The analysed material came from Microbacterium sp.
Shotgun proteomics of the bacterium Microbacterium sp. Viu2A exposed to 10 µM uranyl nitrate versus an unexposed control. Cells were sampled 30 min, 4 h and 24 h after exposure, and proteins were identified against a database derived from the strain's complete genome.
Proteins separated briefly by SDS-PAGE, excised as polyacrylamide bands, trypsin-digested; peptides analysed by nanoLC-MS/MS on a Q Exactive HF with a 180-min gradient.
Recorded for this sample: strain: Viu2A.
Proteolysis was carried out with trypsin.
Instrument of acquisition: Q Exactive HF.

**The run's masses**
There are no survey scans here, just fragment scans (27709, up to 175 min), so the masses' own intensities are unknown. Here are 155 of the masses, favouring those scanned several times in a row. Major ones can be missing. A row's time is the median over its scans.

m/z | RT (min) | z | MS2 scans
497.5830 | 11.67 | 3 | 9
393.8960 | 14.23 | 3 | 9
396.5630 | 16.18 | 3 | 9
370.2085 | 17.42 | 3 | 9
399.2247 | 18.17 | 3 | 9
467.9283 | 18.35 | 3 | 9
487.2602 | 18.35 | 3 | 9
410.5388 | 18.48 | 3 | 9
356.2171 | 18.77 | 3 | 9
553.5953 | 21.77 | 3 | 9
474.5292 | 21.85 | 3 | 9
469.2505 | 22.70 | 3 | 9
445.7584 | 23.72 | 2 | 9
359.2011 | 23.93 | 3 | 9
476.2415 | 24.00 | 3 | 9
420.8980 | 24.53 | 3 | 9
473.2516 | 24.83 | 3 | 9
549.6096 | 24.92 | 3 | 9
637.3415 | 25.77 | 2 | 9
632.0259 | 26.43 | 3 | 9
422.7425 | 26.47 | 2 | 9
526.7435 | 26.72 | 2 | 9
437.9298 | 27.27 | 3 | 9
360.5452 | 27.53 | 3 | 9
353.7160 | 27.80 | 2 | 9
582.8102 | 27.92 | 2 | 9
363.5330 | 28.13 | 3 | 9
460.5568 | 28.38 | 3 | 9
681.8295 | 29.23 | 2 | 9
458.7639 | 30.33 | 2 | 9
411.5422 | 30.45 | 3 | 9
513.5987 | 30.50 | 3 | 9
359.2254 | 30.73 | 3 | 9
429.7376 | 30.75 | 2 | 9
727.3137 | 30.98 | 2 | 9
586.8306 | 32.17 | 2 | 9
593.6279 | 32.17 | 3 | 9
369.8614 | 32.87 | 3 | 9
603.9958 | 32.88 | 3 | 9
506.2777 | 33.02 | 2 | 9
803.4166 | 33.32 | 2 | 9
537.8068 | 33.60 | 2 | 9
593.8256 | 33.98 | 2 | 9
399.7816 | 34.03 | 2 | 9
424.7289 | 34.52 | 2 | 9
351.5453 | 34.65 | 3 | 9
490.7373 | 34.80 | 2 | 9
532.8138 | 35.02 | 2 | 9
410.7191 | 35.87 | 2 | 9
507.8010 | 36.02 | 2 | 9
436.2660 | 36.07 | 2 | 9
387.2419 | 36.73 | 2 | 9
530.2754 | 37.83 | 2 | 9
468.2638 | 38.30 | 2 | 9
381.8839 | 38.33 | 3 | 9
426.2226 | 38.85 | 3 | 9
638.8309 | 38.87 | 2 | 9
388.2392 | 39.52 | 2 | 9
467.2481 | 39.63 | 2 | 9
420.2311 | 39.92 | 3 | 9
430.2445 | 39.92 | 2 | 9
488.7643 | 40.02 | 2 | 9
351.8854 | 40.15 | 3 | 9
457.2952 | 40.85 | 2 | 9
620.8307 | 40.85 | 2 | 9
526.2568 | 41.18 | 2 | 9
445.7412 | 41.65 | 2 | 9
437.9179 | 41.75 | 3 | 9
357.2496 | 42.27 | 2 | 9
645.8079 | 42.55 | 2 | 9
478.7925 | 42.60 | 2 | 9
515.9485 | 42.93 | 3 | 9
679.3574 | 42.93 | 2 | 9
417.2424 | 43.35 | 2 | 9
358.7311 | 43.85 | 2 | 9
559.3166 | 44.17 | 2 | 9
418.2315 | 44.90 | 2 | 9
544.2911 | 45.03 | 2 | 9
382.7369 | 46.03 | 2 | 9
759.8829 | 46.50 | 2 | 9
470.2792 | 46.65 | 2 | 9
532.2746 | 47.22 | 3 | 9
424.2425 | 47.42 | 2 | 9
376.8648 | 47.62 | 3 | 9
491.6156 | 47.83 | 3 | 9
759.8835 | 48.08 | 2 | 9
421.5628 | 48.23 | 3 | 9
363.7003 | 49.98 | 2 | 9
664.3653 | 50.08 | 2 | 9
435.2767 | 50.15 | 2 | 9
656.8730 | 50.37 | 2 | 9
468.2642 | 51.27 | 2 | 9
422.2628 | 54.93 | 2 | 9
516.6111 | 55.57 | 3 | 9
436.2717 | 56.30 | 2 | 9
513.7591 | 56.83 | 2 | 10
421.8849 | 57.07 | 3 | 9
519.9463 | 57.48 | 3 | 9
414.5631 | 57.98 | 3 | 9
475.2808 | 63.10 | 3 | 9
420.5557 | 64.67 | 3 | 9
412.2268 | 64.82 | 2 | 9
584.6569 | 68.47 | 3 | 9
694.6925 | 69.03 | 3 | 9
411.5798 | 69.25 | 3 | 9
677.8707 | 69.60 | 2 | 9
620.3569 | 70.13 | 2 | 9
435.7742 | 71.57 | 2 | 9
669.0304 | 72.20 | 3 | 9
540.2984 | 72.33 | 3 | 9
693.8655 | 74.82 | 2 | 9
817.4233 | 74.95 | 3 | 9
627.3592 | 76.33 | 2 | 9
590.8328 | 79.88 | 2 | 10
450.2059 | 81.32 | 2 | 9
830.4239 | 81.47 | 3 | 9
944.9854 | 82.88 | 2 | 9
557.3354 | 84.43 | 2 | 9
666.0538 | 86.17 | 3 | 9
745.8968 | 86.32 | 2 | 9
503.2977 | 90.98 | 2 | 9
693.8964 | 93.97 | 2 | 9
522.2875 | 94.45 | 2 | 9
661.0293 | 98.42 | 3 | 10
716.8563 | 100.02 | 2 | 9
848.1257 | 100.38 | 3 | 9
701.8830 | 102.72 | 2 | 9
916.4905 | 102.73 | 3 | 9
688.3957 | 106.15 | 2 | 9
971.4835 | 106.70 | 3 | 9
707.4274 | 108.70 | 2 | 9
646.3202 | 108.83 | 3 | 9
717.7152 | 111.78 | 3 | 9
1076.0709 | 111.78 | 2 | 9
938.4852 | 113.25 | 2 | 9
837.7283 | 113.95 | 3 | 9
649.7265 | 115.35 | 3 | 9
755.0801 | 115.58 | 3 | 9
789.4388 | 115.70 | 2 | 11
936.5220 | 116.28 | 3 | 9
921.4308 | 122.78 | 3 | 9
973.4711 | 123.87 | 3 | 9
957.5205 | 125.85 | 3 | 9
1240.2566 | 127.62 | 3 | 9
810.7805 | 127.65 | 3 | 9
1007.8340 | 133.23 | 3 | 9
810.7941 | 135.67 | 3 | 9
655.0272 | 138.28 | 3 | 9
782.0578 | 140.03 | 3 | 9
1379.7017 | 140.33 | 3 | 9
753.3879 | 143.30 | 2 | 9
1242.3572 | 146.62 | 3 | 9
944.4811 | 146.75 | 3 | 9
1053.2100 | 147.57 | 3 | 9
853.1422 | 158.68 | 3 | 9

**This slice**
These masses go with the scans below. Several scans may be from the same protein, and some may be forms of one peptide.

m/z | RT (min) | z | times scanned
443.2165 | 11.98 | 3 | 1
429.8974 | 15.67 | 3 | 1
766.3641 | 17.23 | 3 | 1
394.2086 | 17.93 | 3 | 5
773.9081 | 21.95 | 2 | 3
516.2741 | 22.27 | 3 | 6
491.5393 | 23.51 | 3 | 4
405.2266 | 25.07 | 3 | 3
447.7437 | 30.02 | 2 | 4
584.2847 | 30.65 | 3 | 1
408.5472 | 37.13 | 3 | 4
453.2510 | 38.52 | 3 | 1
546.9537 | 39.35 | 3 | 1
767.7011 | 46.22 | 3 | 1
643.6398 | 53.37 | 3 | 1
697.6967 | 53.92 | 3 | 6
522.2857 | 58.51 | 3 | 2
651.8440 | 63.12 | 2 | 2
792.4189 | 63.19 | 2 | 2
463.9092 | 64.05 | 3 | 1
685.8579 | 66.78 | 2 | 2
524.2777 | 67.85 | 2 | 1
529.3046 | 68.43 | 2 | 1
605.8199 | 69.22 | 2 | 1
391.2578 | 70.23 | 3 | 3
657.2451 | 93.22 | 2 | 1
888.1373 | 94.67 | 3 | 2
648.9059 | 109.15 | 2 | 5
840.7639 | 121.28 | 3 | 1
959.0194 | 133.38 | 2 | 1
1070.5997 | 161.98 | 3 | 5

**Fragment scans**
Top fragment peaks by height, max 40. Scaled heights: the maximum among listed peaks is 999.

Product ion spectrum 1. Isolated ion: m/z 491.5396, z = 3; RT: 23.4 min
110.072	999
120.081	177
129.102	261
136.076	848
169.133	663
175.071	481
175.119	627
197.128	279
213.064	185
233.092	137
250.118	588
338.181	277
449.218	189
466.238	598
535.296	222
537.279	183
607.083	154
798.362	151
Ions assigned: 175.12 y1 | 338.18 y2 | 466.24 y3 | 798.36 y6 | 449.22 y3-NH3 | 250.12 a2 | 110.07 immonium H | 136.08 immonium Y
Interpretation: NYMHEGQM[Oxidation]QYR [likely, 75%]; else NYM[Oxidation]HEGQMQYR [unlikely, 15%]
Positional isomers that this scan does not fully resolve.
From: Catalase (NMQ05_17620, A0ACD4B5A3, Microbacterium maritypicum)

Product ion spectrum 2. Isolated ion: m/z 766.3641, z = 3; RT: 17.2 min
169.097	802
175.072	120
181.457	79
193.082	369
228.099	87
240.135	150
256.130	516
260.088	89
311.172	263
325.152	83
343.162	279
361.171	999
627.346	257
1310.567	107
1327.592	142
Ions assigned: 193.08 y2 | 361.17 y4 | 260.09 b3 | 1310.57 b14 | 175.07 y2-H2O | 343.16 y4-H2O | 169.10 internal-PA | 240.14 internal-PAA | 256.13 internal-PAS | 311.17 internal-PAAA
Interpretation: DGSASSKTESTTSAKPAAASTPASS [possible, 60%]
From: FmdB family transcriptional regulator (NMQ05_13400, A0ACD4B3C2, Microbacterium maritypicum), if the peptide is right

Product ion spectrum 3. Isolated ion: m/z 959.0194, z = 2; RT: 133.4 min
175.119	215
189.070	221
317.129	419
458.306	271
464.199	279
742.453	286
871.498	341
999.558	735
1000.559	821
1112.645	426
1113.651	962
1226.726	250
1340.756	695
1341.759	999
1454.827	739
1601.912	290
Ions assigned: 175.12 y1 | 458.31 y4 | 742.45 y7 | 871.50 y8 | 999.56 y9 | 1112.65 y10 | 1340.76 y12 | 189.07 b2 | 317.13 b3 | 464.20 b4 | 1000.56 y9 iso1 | 1341.76 y12 iso1
Interpretation: GMQFLDLIQEGNLGLIR [confident, 99%]
From: RNA polymerase sigma factor (NMQ05_08380, A0ACD4BAZ8, Microbacterium maritypicum)

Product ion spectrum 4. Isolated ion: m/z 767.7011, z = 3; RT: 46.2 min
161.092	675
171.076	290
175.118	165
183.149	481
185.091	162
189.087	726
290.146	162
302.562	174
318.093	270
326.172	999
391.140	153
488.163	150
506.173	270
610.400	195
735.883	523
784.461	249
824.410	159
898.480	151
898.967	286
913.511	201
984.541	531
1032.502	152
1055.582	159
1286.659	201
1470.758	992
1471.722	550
Ions assigned: 610.40 y5 | 784.46 y7 | 913.51 y8 | 984.54 y9 | 1055.58 y10 | 1286.66 y13 | 1470.76 y15 | 735.88 y15++ | 898.48 y18++ | 189.09 b2 | 391.14 b4 | 506.17 b5 | 171.08 b2-H2O | 488.16 b5-H2O | 161.09 a2 | 185.09 internal-PS | 318.09 internal-SDD | 326.17 internal-DPI
Interpretation: TSSDDPIDPSSGSAAESSPRPLK [probable, 90%]
From: D-inositol 3-phosphate glycosyltransferase (F6W70_00955, A0AAD3X2S0, Microbacterium maritypicum)

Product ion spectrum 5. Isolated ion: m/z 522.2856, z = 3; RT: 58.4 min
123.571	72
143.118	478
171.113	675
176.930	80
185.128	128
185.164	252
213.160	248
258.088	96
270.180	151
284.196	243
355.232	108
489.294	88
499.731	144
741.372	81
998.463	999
Ions assigned: 489.29 y3 | 741.37 y5 | 998.46 y7 | 499.73 y7++ | 171.11 b2 | 270.18 b3 | 143.12 a2 | 185.13 internal-IA | 185.16 internal-VI-CO | 213.16 internal-VI | 284.20 internal-AVI | 355.23 internal-AVIA
Interpretation: VAVIAIPC[Carbamidomethyl]HDKWR [probable, 90%]
From: DUF917 domain-containing protein (F6W70_11215, A0AAD3X0E6, Microbacterium maritypicum)

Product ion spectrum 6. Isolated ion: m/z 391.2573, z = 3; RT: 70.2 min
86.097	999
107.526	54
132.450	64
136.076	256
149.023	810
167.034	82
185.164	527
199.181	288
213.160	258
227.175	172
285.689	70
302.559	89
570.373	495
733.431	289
Ions assigned: 570.37 y5 | 285.69 y5++ | 733.43 y6 | 213.16 b2 | 185.16 a2 | 199.18 internal-LI-CO | 227.18 internal-LI | 86.10 immonium L/I | 136.08 immonium Y
Interpretation: IVLIYPLKGR [probable, 90%]
From: Glycerol-3-phosphate dehydrogenase/oxidase (F6W70_07620, A0AAD3X6D5, Microbacterium maritypicum)

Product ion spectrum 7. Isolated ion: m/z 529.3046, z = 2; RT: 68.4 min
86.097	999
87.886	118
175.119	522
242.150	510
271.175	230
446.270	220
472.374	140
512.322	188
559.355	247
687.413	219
Ions assigned: 175.12 y1 | 446.27 y4 | 559.36 y5 | 687.41 y6 | 242.15 b3 | 271.18 y5-H2O++ | 86.10 immonium L/I
Interpretation: GALEQLALSR [confident, 99%]
From: GntR family transcriptional regulator (F6W70_00855, A0AAD3X2D2, Microbacterium maritypicum)

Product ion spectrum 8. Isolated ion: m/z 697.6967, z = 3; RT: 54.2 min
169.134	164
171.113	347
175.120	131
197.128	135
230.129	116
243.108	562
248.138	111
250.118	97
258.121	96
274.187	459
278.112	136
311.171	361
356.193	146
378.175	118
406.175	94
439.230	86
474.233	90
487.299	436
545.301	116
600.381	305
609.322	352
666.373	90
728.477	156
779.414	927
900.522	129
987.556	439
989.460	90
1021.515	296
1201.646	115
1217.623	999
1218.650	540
Ions assigned: 175.12 y1 | 274.19 y2 | 545.30 y5 | 779.41 y7 | 1021.52 y9 | 1217.62 y11 | 609.32 y11++ | 171.11 b2 | 356.19 b4 | 169.13 internal-PV-CO | 197.13 internal-PV | 243.11 internal-NQ | 250.12 internal-NY-CO | 278.11 internal-NY | 311.17 internal-PVN | 406.18 internal-YNQ | 439.23 internal-PVNQ
Interpretation: IGANYNQLPVNQPHAAEVR [probable, 90%]
From: Catalase (NMQ05_17620, A0ACD4B5A3, Microbacterium maritypicum)

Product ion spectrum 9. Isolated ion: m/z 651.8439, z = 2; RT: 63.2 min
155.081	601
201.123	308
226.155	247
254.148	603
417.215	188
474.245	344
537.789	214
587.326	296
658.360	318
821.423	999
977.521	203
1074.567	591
Ions assigned: 417.22 y5 | 474.25 y6 | 587.33 y7 | 658.36 y8 | 821.42 y9 | 977.52 y11 | 1074.57 y12 | 537.79 y12++ | 201.12 a2 | 155.08 internal-PG | 254.15 internal-VPG
Interpretation: EVPGVYALGGGGAR [confident, 99%]
From: Asp23/Gls24 family envelope stress response protein (F6W70_00595, A0AAD3ZZ12, Microbacterium maritypicum)

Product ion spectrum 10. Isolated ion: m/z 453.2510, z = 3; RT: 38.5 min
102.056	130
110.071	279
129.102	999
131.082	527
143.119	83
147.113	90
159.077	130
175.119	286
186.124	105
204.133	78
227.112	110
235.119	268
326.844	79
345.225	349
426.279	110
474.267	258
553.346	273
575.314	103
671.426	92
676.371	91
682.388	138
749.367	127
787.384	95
Ions assigned: 175.12 y1 | 345.23 y3 | 474.27 y4 | 575.31 y5 | 553.35 b5 | 682.39 b6 | 227.11 b2-NH3 | 102.06 immonium E
Interpretation: SRPLVETTEGIR [confident, 99%]
From: Na+/H+ antiporter subunit A (F6W70_16550, A0AAD3ZXS2, Microbacterium maritypicum)

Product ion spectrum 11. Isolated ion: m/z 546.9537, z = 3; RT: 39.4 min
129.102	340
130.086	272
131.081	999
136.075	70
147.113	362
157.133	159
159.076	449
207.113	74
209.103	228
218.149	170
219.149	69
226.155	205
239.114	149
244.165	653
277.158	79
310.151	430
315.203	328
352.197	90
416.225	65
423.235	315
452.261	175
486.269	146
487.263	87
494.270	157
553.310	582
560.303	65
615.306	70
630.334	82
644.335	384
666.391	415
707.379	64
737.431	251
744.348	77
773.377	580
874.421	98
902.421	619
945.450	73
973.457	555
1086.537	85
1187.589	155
Ions assigned: 147.11 y1 | 244.17 y2 | 315.20 y3 | 452.26 y4 | 553.31 y5 | 277.16 y5++ | 666.39 y6 | 737.43 y7 | 159.08 b2 | 416.23 b4 | 644.34 b6 | 773.38 b7 | 902.42 b8 | 973.46 b9 | 1086.54 b10 | 1187.59 b11 | 129.10 y1-H2O | 130.09 y1-NH3 | 226.16 y2-H2O | 131.08 a2 | 874.42 a8 | 209.10 internal-HA | 239.11 internal-TH | 310.15 internal-THA | 352.20 internal-LTH | 423.24 internal-ALTH | 486.27 internal-TRID
Interpretation: SATRIDEEALTHAPK [confident, 99%]
From: Phosphoglycerate dehydrogenase (serA, A0ACD4B1K4, Microbacterium maritypicum)

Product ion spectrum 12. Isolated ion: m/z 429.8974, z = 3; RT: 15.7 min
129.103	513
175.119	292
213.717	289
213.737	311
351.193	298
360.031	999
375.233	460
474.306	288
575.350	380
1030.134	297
Ions assigned: 175.12 y1 | 375.23 y3 | 474.31 y4 | 575.35 y5 | 351.19 b3
Interpretation: GRHTSSSTVSLR [probable, 90%]
From: Ribosome small subunit-dependent GTPase A (rsgA, A0ACD4B227, Microbacterium maritypicum)

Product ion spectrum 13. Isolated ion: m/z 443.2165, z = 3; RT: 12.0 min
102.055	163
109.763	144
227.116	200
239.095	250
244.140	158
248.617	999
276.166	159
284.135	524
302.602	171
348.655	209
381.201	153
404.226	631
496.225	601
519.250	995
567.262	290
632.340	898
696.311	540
Ions assigned: 276.17 y2 | 404.23 y3 | 519.25 y4 | 632.34 y5 | 244.14 b2 | 381.20 b3 | 496.23 b4 | 248.62 b4++ | 567.26 b5 | 284.14 b5++ | 696.31 b6 | 348.66 b6++ | 227.12 b2-NH3 | 102.06 immonium E
Interpretation: SRHDAELDQTR [confident, 99%]
From: Glycerol-3-phosphate dehydrogenase/oxidase (F6W70_07620, A0AAD3X6D5, Microbacterium maritypicum)

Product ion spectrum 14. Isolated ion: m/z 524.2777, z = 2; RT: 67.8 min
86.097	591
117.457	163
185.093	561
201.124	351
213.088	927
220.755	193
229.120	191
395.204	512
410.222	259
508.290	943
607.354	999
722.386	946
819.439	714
Ions assigned: 395.20 y3 | 508.29 y4 | 607.35 y5 | 722.39 y6 | 819.44 y7 | 410.22 y7++ | 229.12 b2 | 201.12 a2 | 185.09 internal-DP-CO | 213.09 internal-DP | 86.10 immonium L/I
Interpretation: LDPDVLYGR [confident, 99%]
From: Glucose-6-phosphate dehydrogenase assembly protein OpcA (NMQ05_08020, A0ACD4BA87, Microbacterium maritypicum)

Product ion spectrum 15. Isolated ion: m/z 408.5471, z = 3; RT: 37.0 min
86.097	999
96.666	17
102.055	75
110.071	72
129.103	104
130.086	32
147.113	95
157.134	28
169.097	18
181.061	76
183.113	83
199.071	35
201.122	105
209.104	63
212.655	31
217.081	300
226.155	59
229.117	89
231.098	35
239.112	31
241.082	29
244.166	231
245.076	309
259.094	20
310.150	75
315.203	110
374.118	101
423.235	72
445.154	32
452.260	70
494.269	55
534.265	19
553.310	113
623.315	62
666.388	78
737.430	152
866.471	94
Relative to scan 11, the neutral mass is about 415.22 Da lighter. Shared peaks include that scan's y1, y2, y3, y4, y5, y6 and y7. Shifted by that mass: scan 11's b6 to 229.12 (b2 here).
Ions assigned: 147.11 y1 | 244.17 y2 | 315.20 y3 | 452.26 y4 | 553.31 y5 | 666.39 y6 | 737.43 y7 | 866.47 y8 | 229.12 b2 | 129.10 y1-H2O | 130.09 y1-NH3 | 226.16 y2-H2O | 201.12 a2 | 169.10 internal-AP | 209.10 internal-HA | 217.08 internal-DE-CO | 231.10 internal-EE-CO | 239.11 internal-TH | 241.08 internal-EE-H2O | 245.08 internal-DE | 259.09 internal-EE | 310.15 internal-THA | 374.12 internal-DEE | 423.24 internal-ALTH | 445.15 internal-DEEA | 86.10 immonium L/I | 102.06 immonium E | 110.07 immonium H
Interpretation: IDEEALTHAPK [confident, 99%]
From: Phosphoglycerate dehydrogenase (serA, A0ACD4B1K4, Microbacterium maritypicum)

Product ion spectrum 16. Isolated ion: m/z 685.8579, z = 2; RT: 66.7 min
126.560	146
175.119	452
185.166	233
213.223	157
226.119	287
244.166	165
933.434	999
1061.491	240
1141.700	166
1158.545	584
Ions assigned: 175.12 y1 | 933.43 y8 | 1061.49 y9 | 1158.55 y10 | 185.17 a2 | 226.12 internal-PQ
Interpretation: VLPQGTWAEVDR [probable, 90%]
From: Phosphoribosylformylglycinamidine cyclo-ligase (purM, A0A4Y4B8Z0, Microbacterium maritypicum)

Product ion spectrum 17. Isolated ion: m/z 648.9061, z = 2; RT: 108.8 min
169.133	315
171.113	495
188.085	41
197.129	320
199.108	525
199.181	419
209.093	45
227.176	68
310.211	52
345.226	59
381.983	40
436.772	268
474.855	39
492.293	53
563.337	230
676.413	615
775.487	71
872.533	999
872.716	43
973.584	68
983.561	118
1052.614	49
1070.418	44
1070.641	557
Ions assigned: 345.23 y3 | 492.29 y4 | 563.34 y5 | 676.41 y6 | 775.49 y7 | 872.53 y8 | 436.77 y8++ | 973.58 y9 | 1070.64 y10 | 227.18 b2 | 1052.61 y10-H2O | 199.18 a2 | 169.13 internal-PV-CO | 171.11 internal-AV | 197.13 internal-PV | 199.11 internal-PT | 310.21 internal-PVL
Interpretation: LLPTPVLAFAVR [confident, 99%]
From: Phospho-sugar mutase (F6W70_15245, A0AAD3ZYJ1, Microbacterium maritypicum)

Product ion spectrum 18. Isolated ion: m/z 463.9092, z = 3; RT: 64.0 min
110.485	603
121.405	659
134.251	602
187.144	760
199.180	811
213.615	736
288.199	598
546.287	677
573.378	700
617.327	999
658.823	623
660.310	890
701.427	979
Ions assigned: 288.20 y2 | 546.29 y4 | 617.33 y5 | 660.31 b5 | 187.14 a2
Interpretation: TLREC[Carbamidomethyl]LAEELR [probable, 90%]
From: Glucose-6-phosphate dehydrogenase assembly protein OpcA (NMQ05_08020, A0ACD4BA87, Microbacterium maritypicum)

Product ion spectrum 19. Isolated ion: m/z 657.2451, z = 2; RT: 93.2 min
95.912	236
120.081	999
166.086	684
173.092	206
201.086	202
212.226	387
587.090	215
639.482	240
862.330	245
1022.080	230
Ions assigned: 166.09 y1 | 201.09 b2 | 173.09 a2 | 120.08 immonium F
Interpretation: AEATEDDDWDF [possible, 60%]
From: Class 1b ribonucleoside-diphosphate reductase subunit beta (nrdF, A0ACD4B3N1, Microbacterium maritypicum), if the peptide is right

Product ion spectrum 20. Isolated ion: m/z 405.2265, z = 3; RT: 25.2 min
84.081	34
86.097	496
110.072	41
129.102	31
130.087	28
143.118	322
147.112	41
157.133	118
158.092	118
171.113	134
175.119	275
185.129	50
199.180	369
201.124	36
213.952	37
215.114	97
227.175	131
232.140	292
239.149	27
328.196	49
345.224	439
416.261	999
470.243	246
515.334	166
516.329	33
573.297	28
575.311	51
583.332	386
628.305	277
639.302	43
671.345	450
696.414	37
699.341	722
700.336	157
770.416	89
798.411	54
Ions assigned: 175.12 y1 | 232.14 y2 | 345.22 y3 | 416.26 y4 | 515.33 y5 | 628.31 b6 | 699.34 b7 | 798.41 b8 | 158.09 y1-NH3 | 215.11 y2-NH3 | 328.20 y3-NH3 | 239.15 b2-NH3 | 671.35 a7 | 770.42 a8 | 143.12 internal-AV-CO | 157.13 internal-AL-CO | 171.11 internal-AV | 185.13 internal-AL | 86.10 immonium L/I
Interpretation: VREEGGAVALGR [confident, 99%]
From: Glucose-6-phosphate dehydrogenase assembly protein OpcA (NMQ05_08020, A0ACD4BA87, Microbacterium maritypicum)

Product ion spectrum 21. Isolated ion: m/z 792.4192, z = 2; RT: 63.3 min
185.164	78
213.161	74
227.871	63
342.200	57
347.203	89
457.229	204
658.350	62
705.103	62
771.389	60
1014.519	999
Ions assigned: 347.20 y3 | 658.35 y6 | 1014.52 y10 | 213.16 b2 | 342.20 b3 | 457.23 b4 | 185.16 a2
Interpretation: LVEDIPATSPVDTAR [probable, 90%]
From: Formimidoylglutamase (MLI01_06070, A0A4Y4B4U7, Microbacterium maritypicum)

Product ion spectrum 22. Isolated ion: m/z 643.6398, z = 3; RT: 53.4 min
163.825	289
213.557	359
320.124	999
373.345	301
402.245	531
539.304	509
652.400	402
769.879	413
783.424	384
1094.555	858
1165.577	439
Ions assigned: 402.25 y4 | 539.30 y5 | 652.40 y6 | 783.42 y7 | 1094.56 y10 | 1165.58 y11 | 769.88 y16++ | 320.12 b3
Interpretation: GDFASGASAASSHMIHGGIR [probable, 90%]
From: Glycerol-3-phosphate dehydrogenase/oxidase (F6W70_07620, A0AAD3X6D5, Microbacterium maritypicum)

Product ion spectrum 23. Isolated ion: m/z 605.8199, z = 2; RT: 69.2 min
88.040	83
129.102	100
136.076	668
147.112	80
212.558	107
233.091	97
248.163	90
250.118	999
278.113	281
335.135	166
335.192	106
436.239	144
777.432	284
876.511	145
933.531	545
Ions assigned: 147.11 y1 | 248.16 y2 | 335.19 y3 | 436.24 y4 | 777.43 y7 | 876.51 y8 | 933.53 y9 | 278.11 b2 | 335.14 b3 | 129.10 y1-H2O | 250.12 a2 | 88.04 immonium D | 136.08 immonium Y
Interpretation: NYGVDILTSTK [confident, 99%]
From: Dihydrolipoyl dehydrogenase (lpdA, A0ACD4B9U1, Microbacterium maritypicum)

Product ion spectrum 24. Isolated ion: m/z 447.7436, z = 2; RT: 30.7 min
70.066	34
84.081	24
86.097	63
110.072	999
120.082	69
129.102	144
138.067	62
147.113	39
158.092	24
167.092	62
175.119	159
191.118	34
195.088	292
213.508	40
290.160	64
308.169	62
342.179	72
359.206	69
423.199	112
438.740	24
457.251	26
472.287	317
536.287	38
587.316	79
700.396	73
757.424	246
Ions assigned: 175.12 y1 | 359.21 y3 | 472.29 y4 | 587.32 y5 | 700.40 y6 | 757.42 y7 | 195.09 b2 | 308.17 b3 | 423.20 b4 | 536.29 b5 | 158.09 y1-NH3 | 342.18 y3-NH3 | 290.16 b3-H2O | 167.09 a2 | 438.74 precursor-H2O++ | 70.07 immonium P | 86.10 immonium L/I | 110.07 immonium H
Interpretation: HGLDIPSR [confident, 99%]
From: Glycerol-3-phosphate dehydrogenase/oxidase (F6W70_07620, A0AAD3X6D5, Microbacterium maritypicum)

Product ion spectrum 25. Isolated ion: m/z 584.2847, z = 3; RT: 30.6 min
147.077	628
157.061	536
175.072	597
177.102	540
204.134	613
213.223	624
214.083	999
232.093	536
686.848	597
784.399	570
Ions assigned: 204.13 y2 | 686.85 y14++ | 175.07 b2 | 232.09 b3 | 157.06 b2-H2O | 214.08 b3-H2O | 147.08 a2
Interpretation: SSGFSASRVPADENAAGK [possible, 60%]
From: Asp23/Gls24 family envelope stress response protein (F6W70_00595, A0AAD3ZZ12, Microbacterium maritypicum), if the peptide is right

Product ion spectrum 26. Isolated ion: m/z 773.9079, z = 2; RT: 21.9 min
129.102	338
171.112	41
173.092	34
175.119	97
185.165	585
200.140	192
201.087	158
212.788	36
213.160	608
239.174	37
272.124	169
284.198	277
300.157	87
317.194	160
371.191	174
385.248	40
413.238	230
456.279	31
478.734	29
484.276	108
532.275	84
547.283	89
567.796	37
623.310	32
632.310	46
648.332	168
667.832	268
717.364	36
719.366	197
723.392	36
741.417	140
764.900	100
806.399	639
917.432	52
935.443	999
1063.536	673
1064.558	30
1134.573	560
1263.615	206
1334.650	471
Ions assigned: 175.12 y1 | 317.19 y3 | 547.28 y5 | 648.33 y6 | 719.37 y7 | 806.40 y8 | 935.44 y9 | 1063.54 y10 | 532.28 y10++ | 1134.57 y11 | 567.80 y11++ | 1263.62 y12 | 632.31 y12++ | 1334.65 y13 | 667.83 y13++ | 717.36 y14++ | 213.16 b2 | 284.20 b3 | 413.24 b4 | 484.28 b5 | 741.42 b7 | 917.43 y9-H2O | 623.31 y12-H2O++ | 185.17 a2 | 456.28 a5 | 764.90 precursor-H2O++ | 171.11 internal-VA | 173.09 internal-AT | 200.14 internal-AK | 201.09 internal-AE | 272.12 internal-AEA | 300.16 internal-VAE | 371.19 internal-VAEA
Interpretation: IVAEAKESATTEAAR [confident, 99%]
From: F0F1 ATP synthase subunit B (NMQ05_10740, A0ACD4B1V9, Microbacterium maritypicum)

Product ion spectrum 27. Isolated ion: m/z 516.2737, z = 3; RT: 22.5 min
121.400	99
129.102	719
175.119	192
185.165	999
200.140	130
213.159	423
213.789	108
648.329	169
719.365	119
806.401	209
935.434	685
Same neutral mass as scan 26, in a different charge state. Recurring here: scan 26's b2, y1, y6, y7, y8 and y9.
Ions assigned: 175.12 y1 | 648.33 y6 | 719.37 y7 | 806.40 y8 | 935.43 y9 | 213.16 b2 | 185.17 a2 | 200.14 internal-AK
Interpretation: IVAEAKESATTEAAR [probable, 90%]
From: F0F1 ATP synthase subunit B (NMQ05_10740, A0ACD4B1V9, Microbacterium maritypicum)

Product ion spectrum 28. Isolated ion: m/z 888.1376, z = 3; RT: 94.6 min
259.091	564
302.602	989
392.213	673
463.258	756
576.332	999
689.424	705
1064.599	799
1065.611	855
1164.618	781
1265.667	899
Ions assigned: 392.21 y4 | 463.26 y5 | 576.33 y6 | 689.42 y7 | 1164.62 y11 | 1265.67 y12 | 259.09 internal-EE
Interpretation: AISVAKADGQVEEVTFDNVIIATGSK [possible, 60%]
From: Dihydrolipoyl dehydrogenase (lpdA, A0ACD4B9U1, Microbacterium maritypicum), if the peptide is right

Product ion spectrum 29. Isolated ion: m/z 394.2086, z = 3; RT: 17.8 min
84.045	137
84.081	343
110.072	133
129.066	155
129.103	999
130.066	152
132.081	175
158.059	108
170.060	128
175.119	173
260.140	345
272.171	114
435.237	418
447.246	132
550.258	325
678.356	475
Ions assigned: 175.12 y1 | 272.17 y2 | 435.24 y3 | 550.26 y4 | 678.36 y5 | 447.25 y7++ | 260.14 a2 | 84.08 immonium K-NH3
Interpretation: TWSKKDYPR [confident, 99%]
From: Catalase (NMQ05_17620, A0ACD4B5A3, Microbacterium maritypicum)

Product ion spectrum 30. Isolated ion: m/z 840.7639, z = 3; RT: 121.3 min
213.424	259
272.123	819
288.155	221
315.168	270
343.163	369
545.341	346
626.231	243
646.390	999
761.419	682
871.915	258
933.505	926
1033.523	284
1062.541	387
Ions assigned: 1062.54 y10 | 272.12 b3 | 343.16 b4 | 761.42 y14-H2O++ | 315.17 a4
Interpretation: GDVAITAHESALHRPMGAM[Oxidation]ISALR [unlikely, 35%]; else GDVAITAHESALHRPM[Oxidation]GAMISALR [unlikely, 25%]
Positional isomers that this scan does not fully resolve.
From: a variant or close relative of 3-phosphoshikimate 1-carboxyvinyltransferase (aroA, A0AAD3X473, Microbacterium maritypicum), if the peptide is right

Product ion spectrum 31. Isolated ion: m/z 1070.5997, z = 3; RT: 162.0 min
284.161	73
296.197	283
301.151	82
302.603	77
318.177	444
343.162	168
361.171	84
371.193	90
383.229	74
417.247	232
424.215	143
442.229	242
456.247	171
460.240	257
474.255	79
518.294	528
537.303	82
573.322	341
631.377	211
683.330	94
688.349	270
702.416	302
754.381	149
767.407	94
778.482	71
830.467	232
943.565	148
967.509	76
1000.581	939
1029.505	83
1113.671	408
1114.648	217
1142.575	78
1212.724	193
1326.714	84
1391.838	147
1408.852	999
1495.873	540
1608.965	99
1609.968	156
Ions assigned: no assignments
Interpretation: no confident match

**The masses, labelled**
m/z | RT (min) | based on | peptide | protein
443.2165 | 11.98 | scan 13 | SRHDAELDQTR | Glycerol-3-phosphate dehydrogenase/oxidase (A0AAD3X6D5)
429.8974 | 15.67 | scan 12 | GRHTSSSTVSLR | rsgA
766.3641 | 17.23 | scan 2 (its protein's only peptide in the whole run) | DGSASSKTESTTSAKPAAASTPASS (uncertain) | FmdB family transcriptional regulator (A0ACD4B3C2), if the peptide is right (rests on one peptide)
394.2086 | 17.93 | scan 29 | TWSKKDYPR | Catalase (A0ACD4B5A3)
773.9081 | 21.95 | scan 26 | IVAEAKESATTEAAR | F0F1 ATP synthase subunit B (A0ACD4B1V9)
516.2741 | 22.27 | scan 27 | IVAEAKESATTEAAR | F0F1 ATP synthase subunit B (A0ACD4B1V9)
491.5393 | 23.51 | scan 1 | NYMHEGQM[Oxidation]QYR (site uncertain) | Catalase (A0ACD4B5A3)
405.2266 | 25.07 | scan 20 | VREEGGAVALGR | Glucose-6-phosphate dehydrogenase assembly protein OpcA (A0ACD4BA87)
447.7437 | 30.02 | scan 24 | HGLDIPSR | Glycerol-3-phosphate dehydrogenase/oxidase (A0AAD3X6D5)
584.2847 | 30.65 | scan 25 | SSGFSASRVPADENAAGK (uncertain) | Asp23/Gls24 family envelope stress response protein (A0AAD3ZZ12), if the peptide is right
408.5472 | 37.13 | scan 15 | IDEEALTHAPK | serA
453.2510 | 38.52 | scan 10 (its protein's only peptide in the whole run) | SRPLVETTEGIR | Na+/H+ antiporter subunit A (A0AAD3ZXS2) (rests on one peptide)
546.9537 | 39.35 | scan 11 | SATRIDEEALTHAPK | serA
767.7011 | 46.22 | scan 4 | TSSDDPIDPSSGSAAESSPRPLK | D-inositol 3-phosphate glycosyltransferase (A0AAD3X2S0)
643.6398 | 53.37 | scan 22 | GDFASGASAASSHMIHGGIR | Glycerol-3-phosphate dehydrogenase/oxidase (A0AAD3X6D5)
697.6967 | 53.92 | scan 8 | IGANYNQLPVNQPHAAEVR | Catalase (A0ACD4B5A3)
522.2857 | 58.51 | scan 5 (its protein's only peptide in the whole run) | VAVIAIPC[Carbamidomethyl]HDKWR | DUF917 domain-containing protein (A0AAD3X0E6) (rests on one peptide)
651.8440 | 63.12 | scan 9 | EVPGVYALGGGGAR | Asp23/Gls24 family envelope stress response protein (A0AAD3ZZ12)
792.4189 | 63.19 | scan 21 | LVEDIPATSPVDTAR | Formimidoylglutamase (A0A4Y4B4U7)
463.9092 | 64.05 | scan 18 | TLREC[Carbamidomethyl]LAEELR | Glucose-6-phosphate dehydrogenase assembly protein OpcA (A0ACD4BA87)
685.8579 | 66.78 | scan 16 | VLPQGTWAEVDR | purM
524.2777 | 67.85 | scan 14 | LDPDVLYGR | Glucose-6-phosphate dehydrogenase assembly protein OpcA (A0ACD4BA87)
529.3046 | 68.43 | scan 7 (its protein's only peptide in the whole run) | GALEQLALSR | GntR family transcriptional regulator (A0AAD3X2D2) (rests on one peptide)
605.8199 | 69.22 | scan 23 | NYGVDILTSTK | lpdA
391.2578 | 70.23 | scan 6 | IVLIYPLKGR | Glycerol-3-phosphate dehydrogenase/oxidase (A0AAD3X6D5)
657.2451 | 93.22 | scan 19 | AEATEDDDWDF (uncertain) | nrdF, if the peptide is right
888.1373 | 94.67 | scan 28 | AISVAKADGQVEEVTFDNVIIATGSK (uncertain) | lpdA, if the peptide is right
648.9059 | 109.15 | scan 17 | LLPTPVLAFAVR | Phospho-sugar mutase (A0AAD3ZYJ1)
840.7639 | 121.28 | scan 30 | GDVAITAHESALHRPMGAM[Oxidation]ISALR (only a guess) | a variant or close relative of aroA, if the peptide is right
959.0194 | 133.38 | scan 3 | GMQFLDLIQEGNLGLIR | RNA polymerase sigma factor (A0ACD4BAZ8)
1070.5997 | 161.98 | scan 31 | unlabelled | -

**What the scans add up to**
- Scans 1, 8 and 29: 3 peptides of Catalase (NMQ05_17620, A0ACD4B5A3, Microbacterium maritypicum). These scans cover residues 280-288 and 344-373 of its 483 residues.
- Scans 6, 13, 22 and 24: 4 peptides of Glycerol-3-phosphate dehydrogenase/oxidase (F6W70_07620, A0AAD3X6D5, Microbacterium maritypicum). These scans cover residues 54-73, 300-309, 542-552 and 559-566 of its 569 residues.
- Scans 11 and 15: 2 peptides of Phosphoglycerate dehydrogenase (serA, A0ACD4B1K4, Microbacterium maritypicum). These scans cover residues 51-65 of its 534 residues.
- Scans 14, 18 and 20: 3 peptides of Glucose-6-phosphate dehydrogenase assembly protein OpcA (NMQ05_08020, A0ACD4BA87, Microbacterium maritypicum). These scans cover residues 20-31, 275-285 and 287-295 of its 311 residues.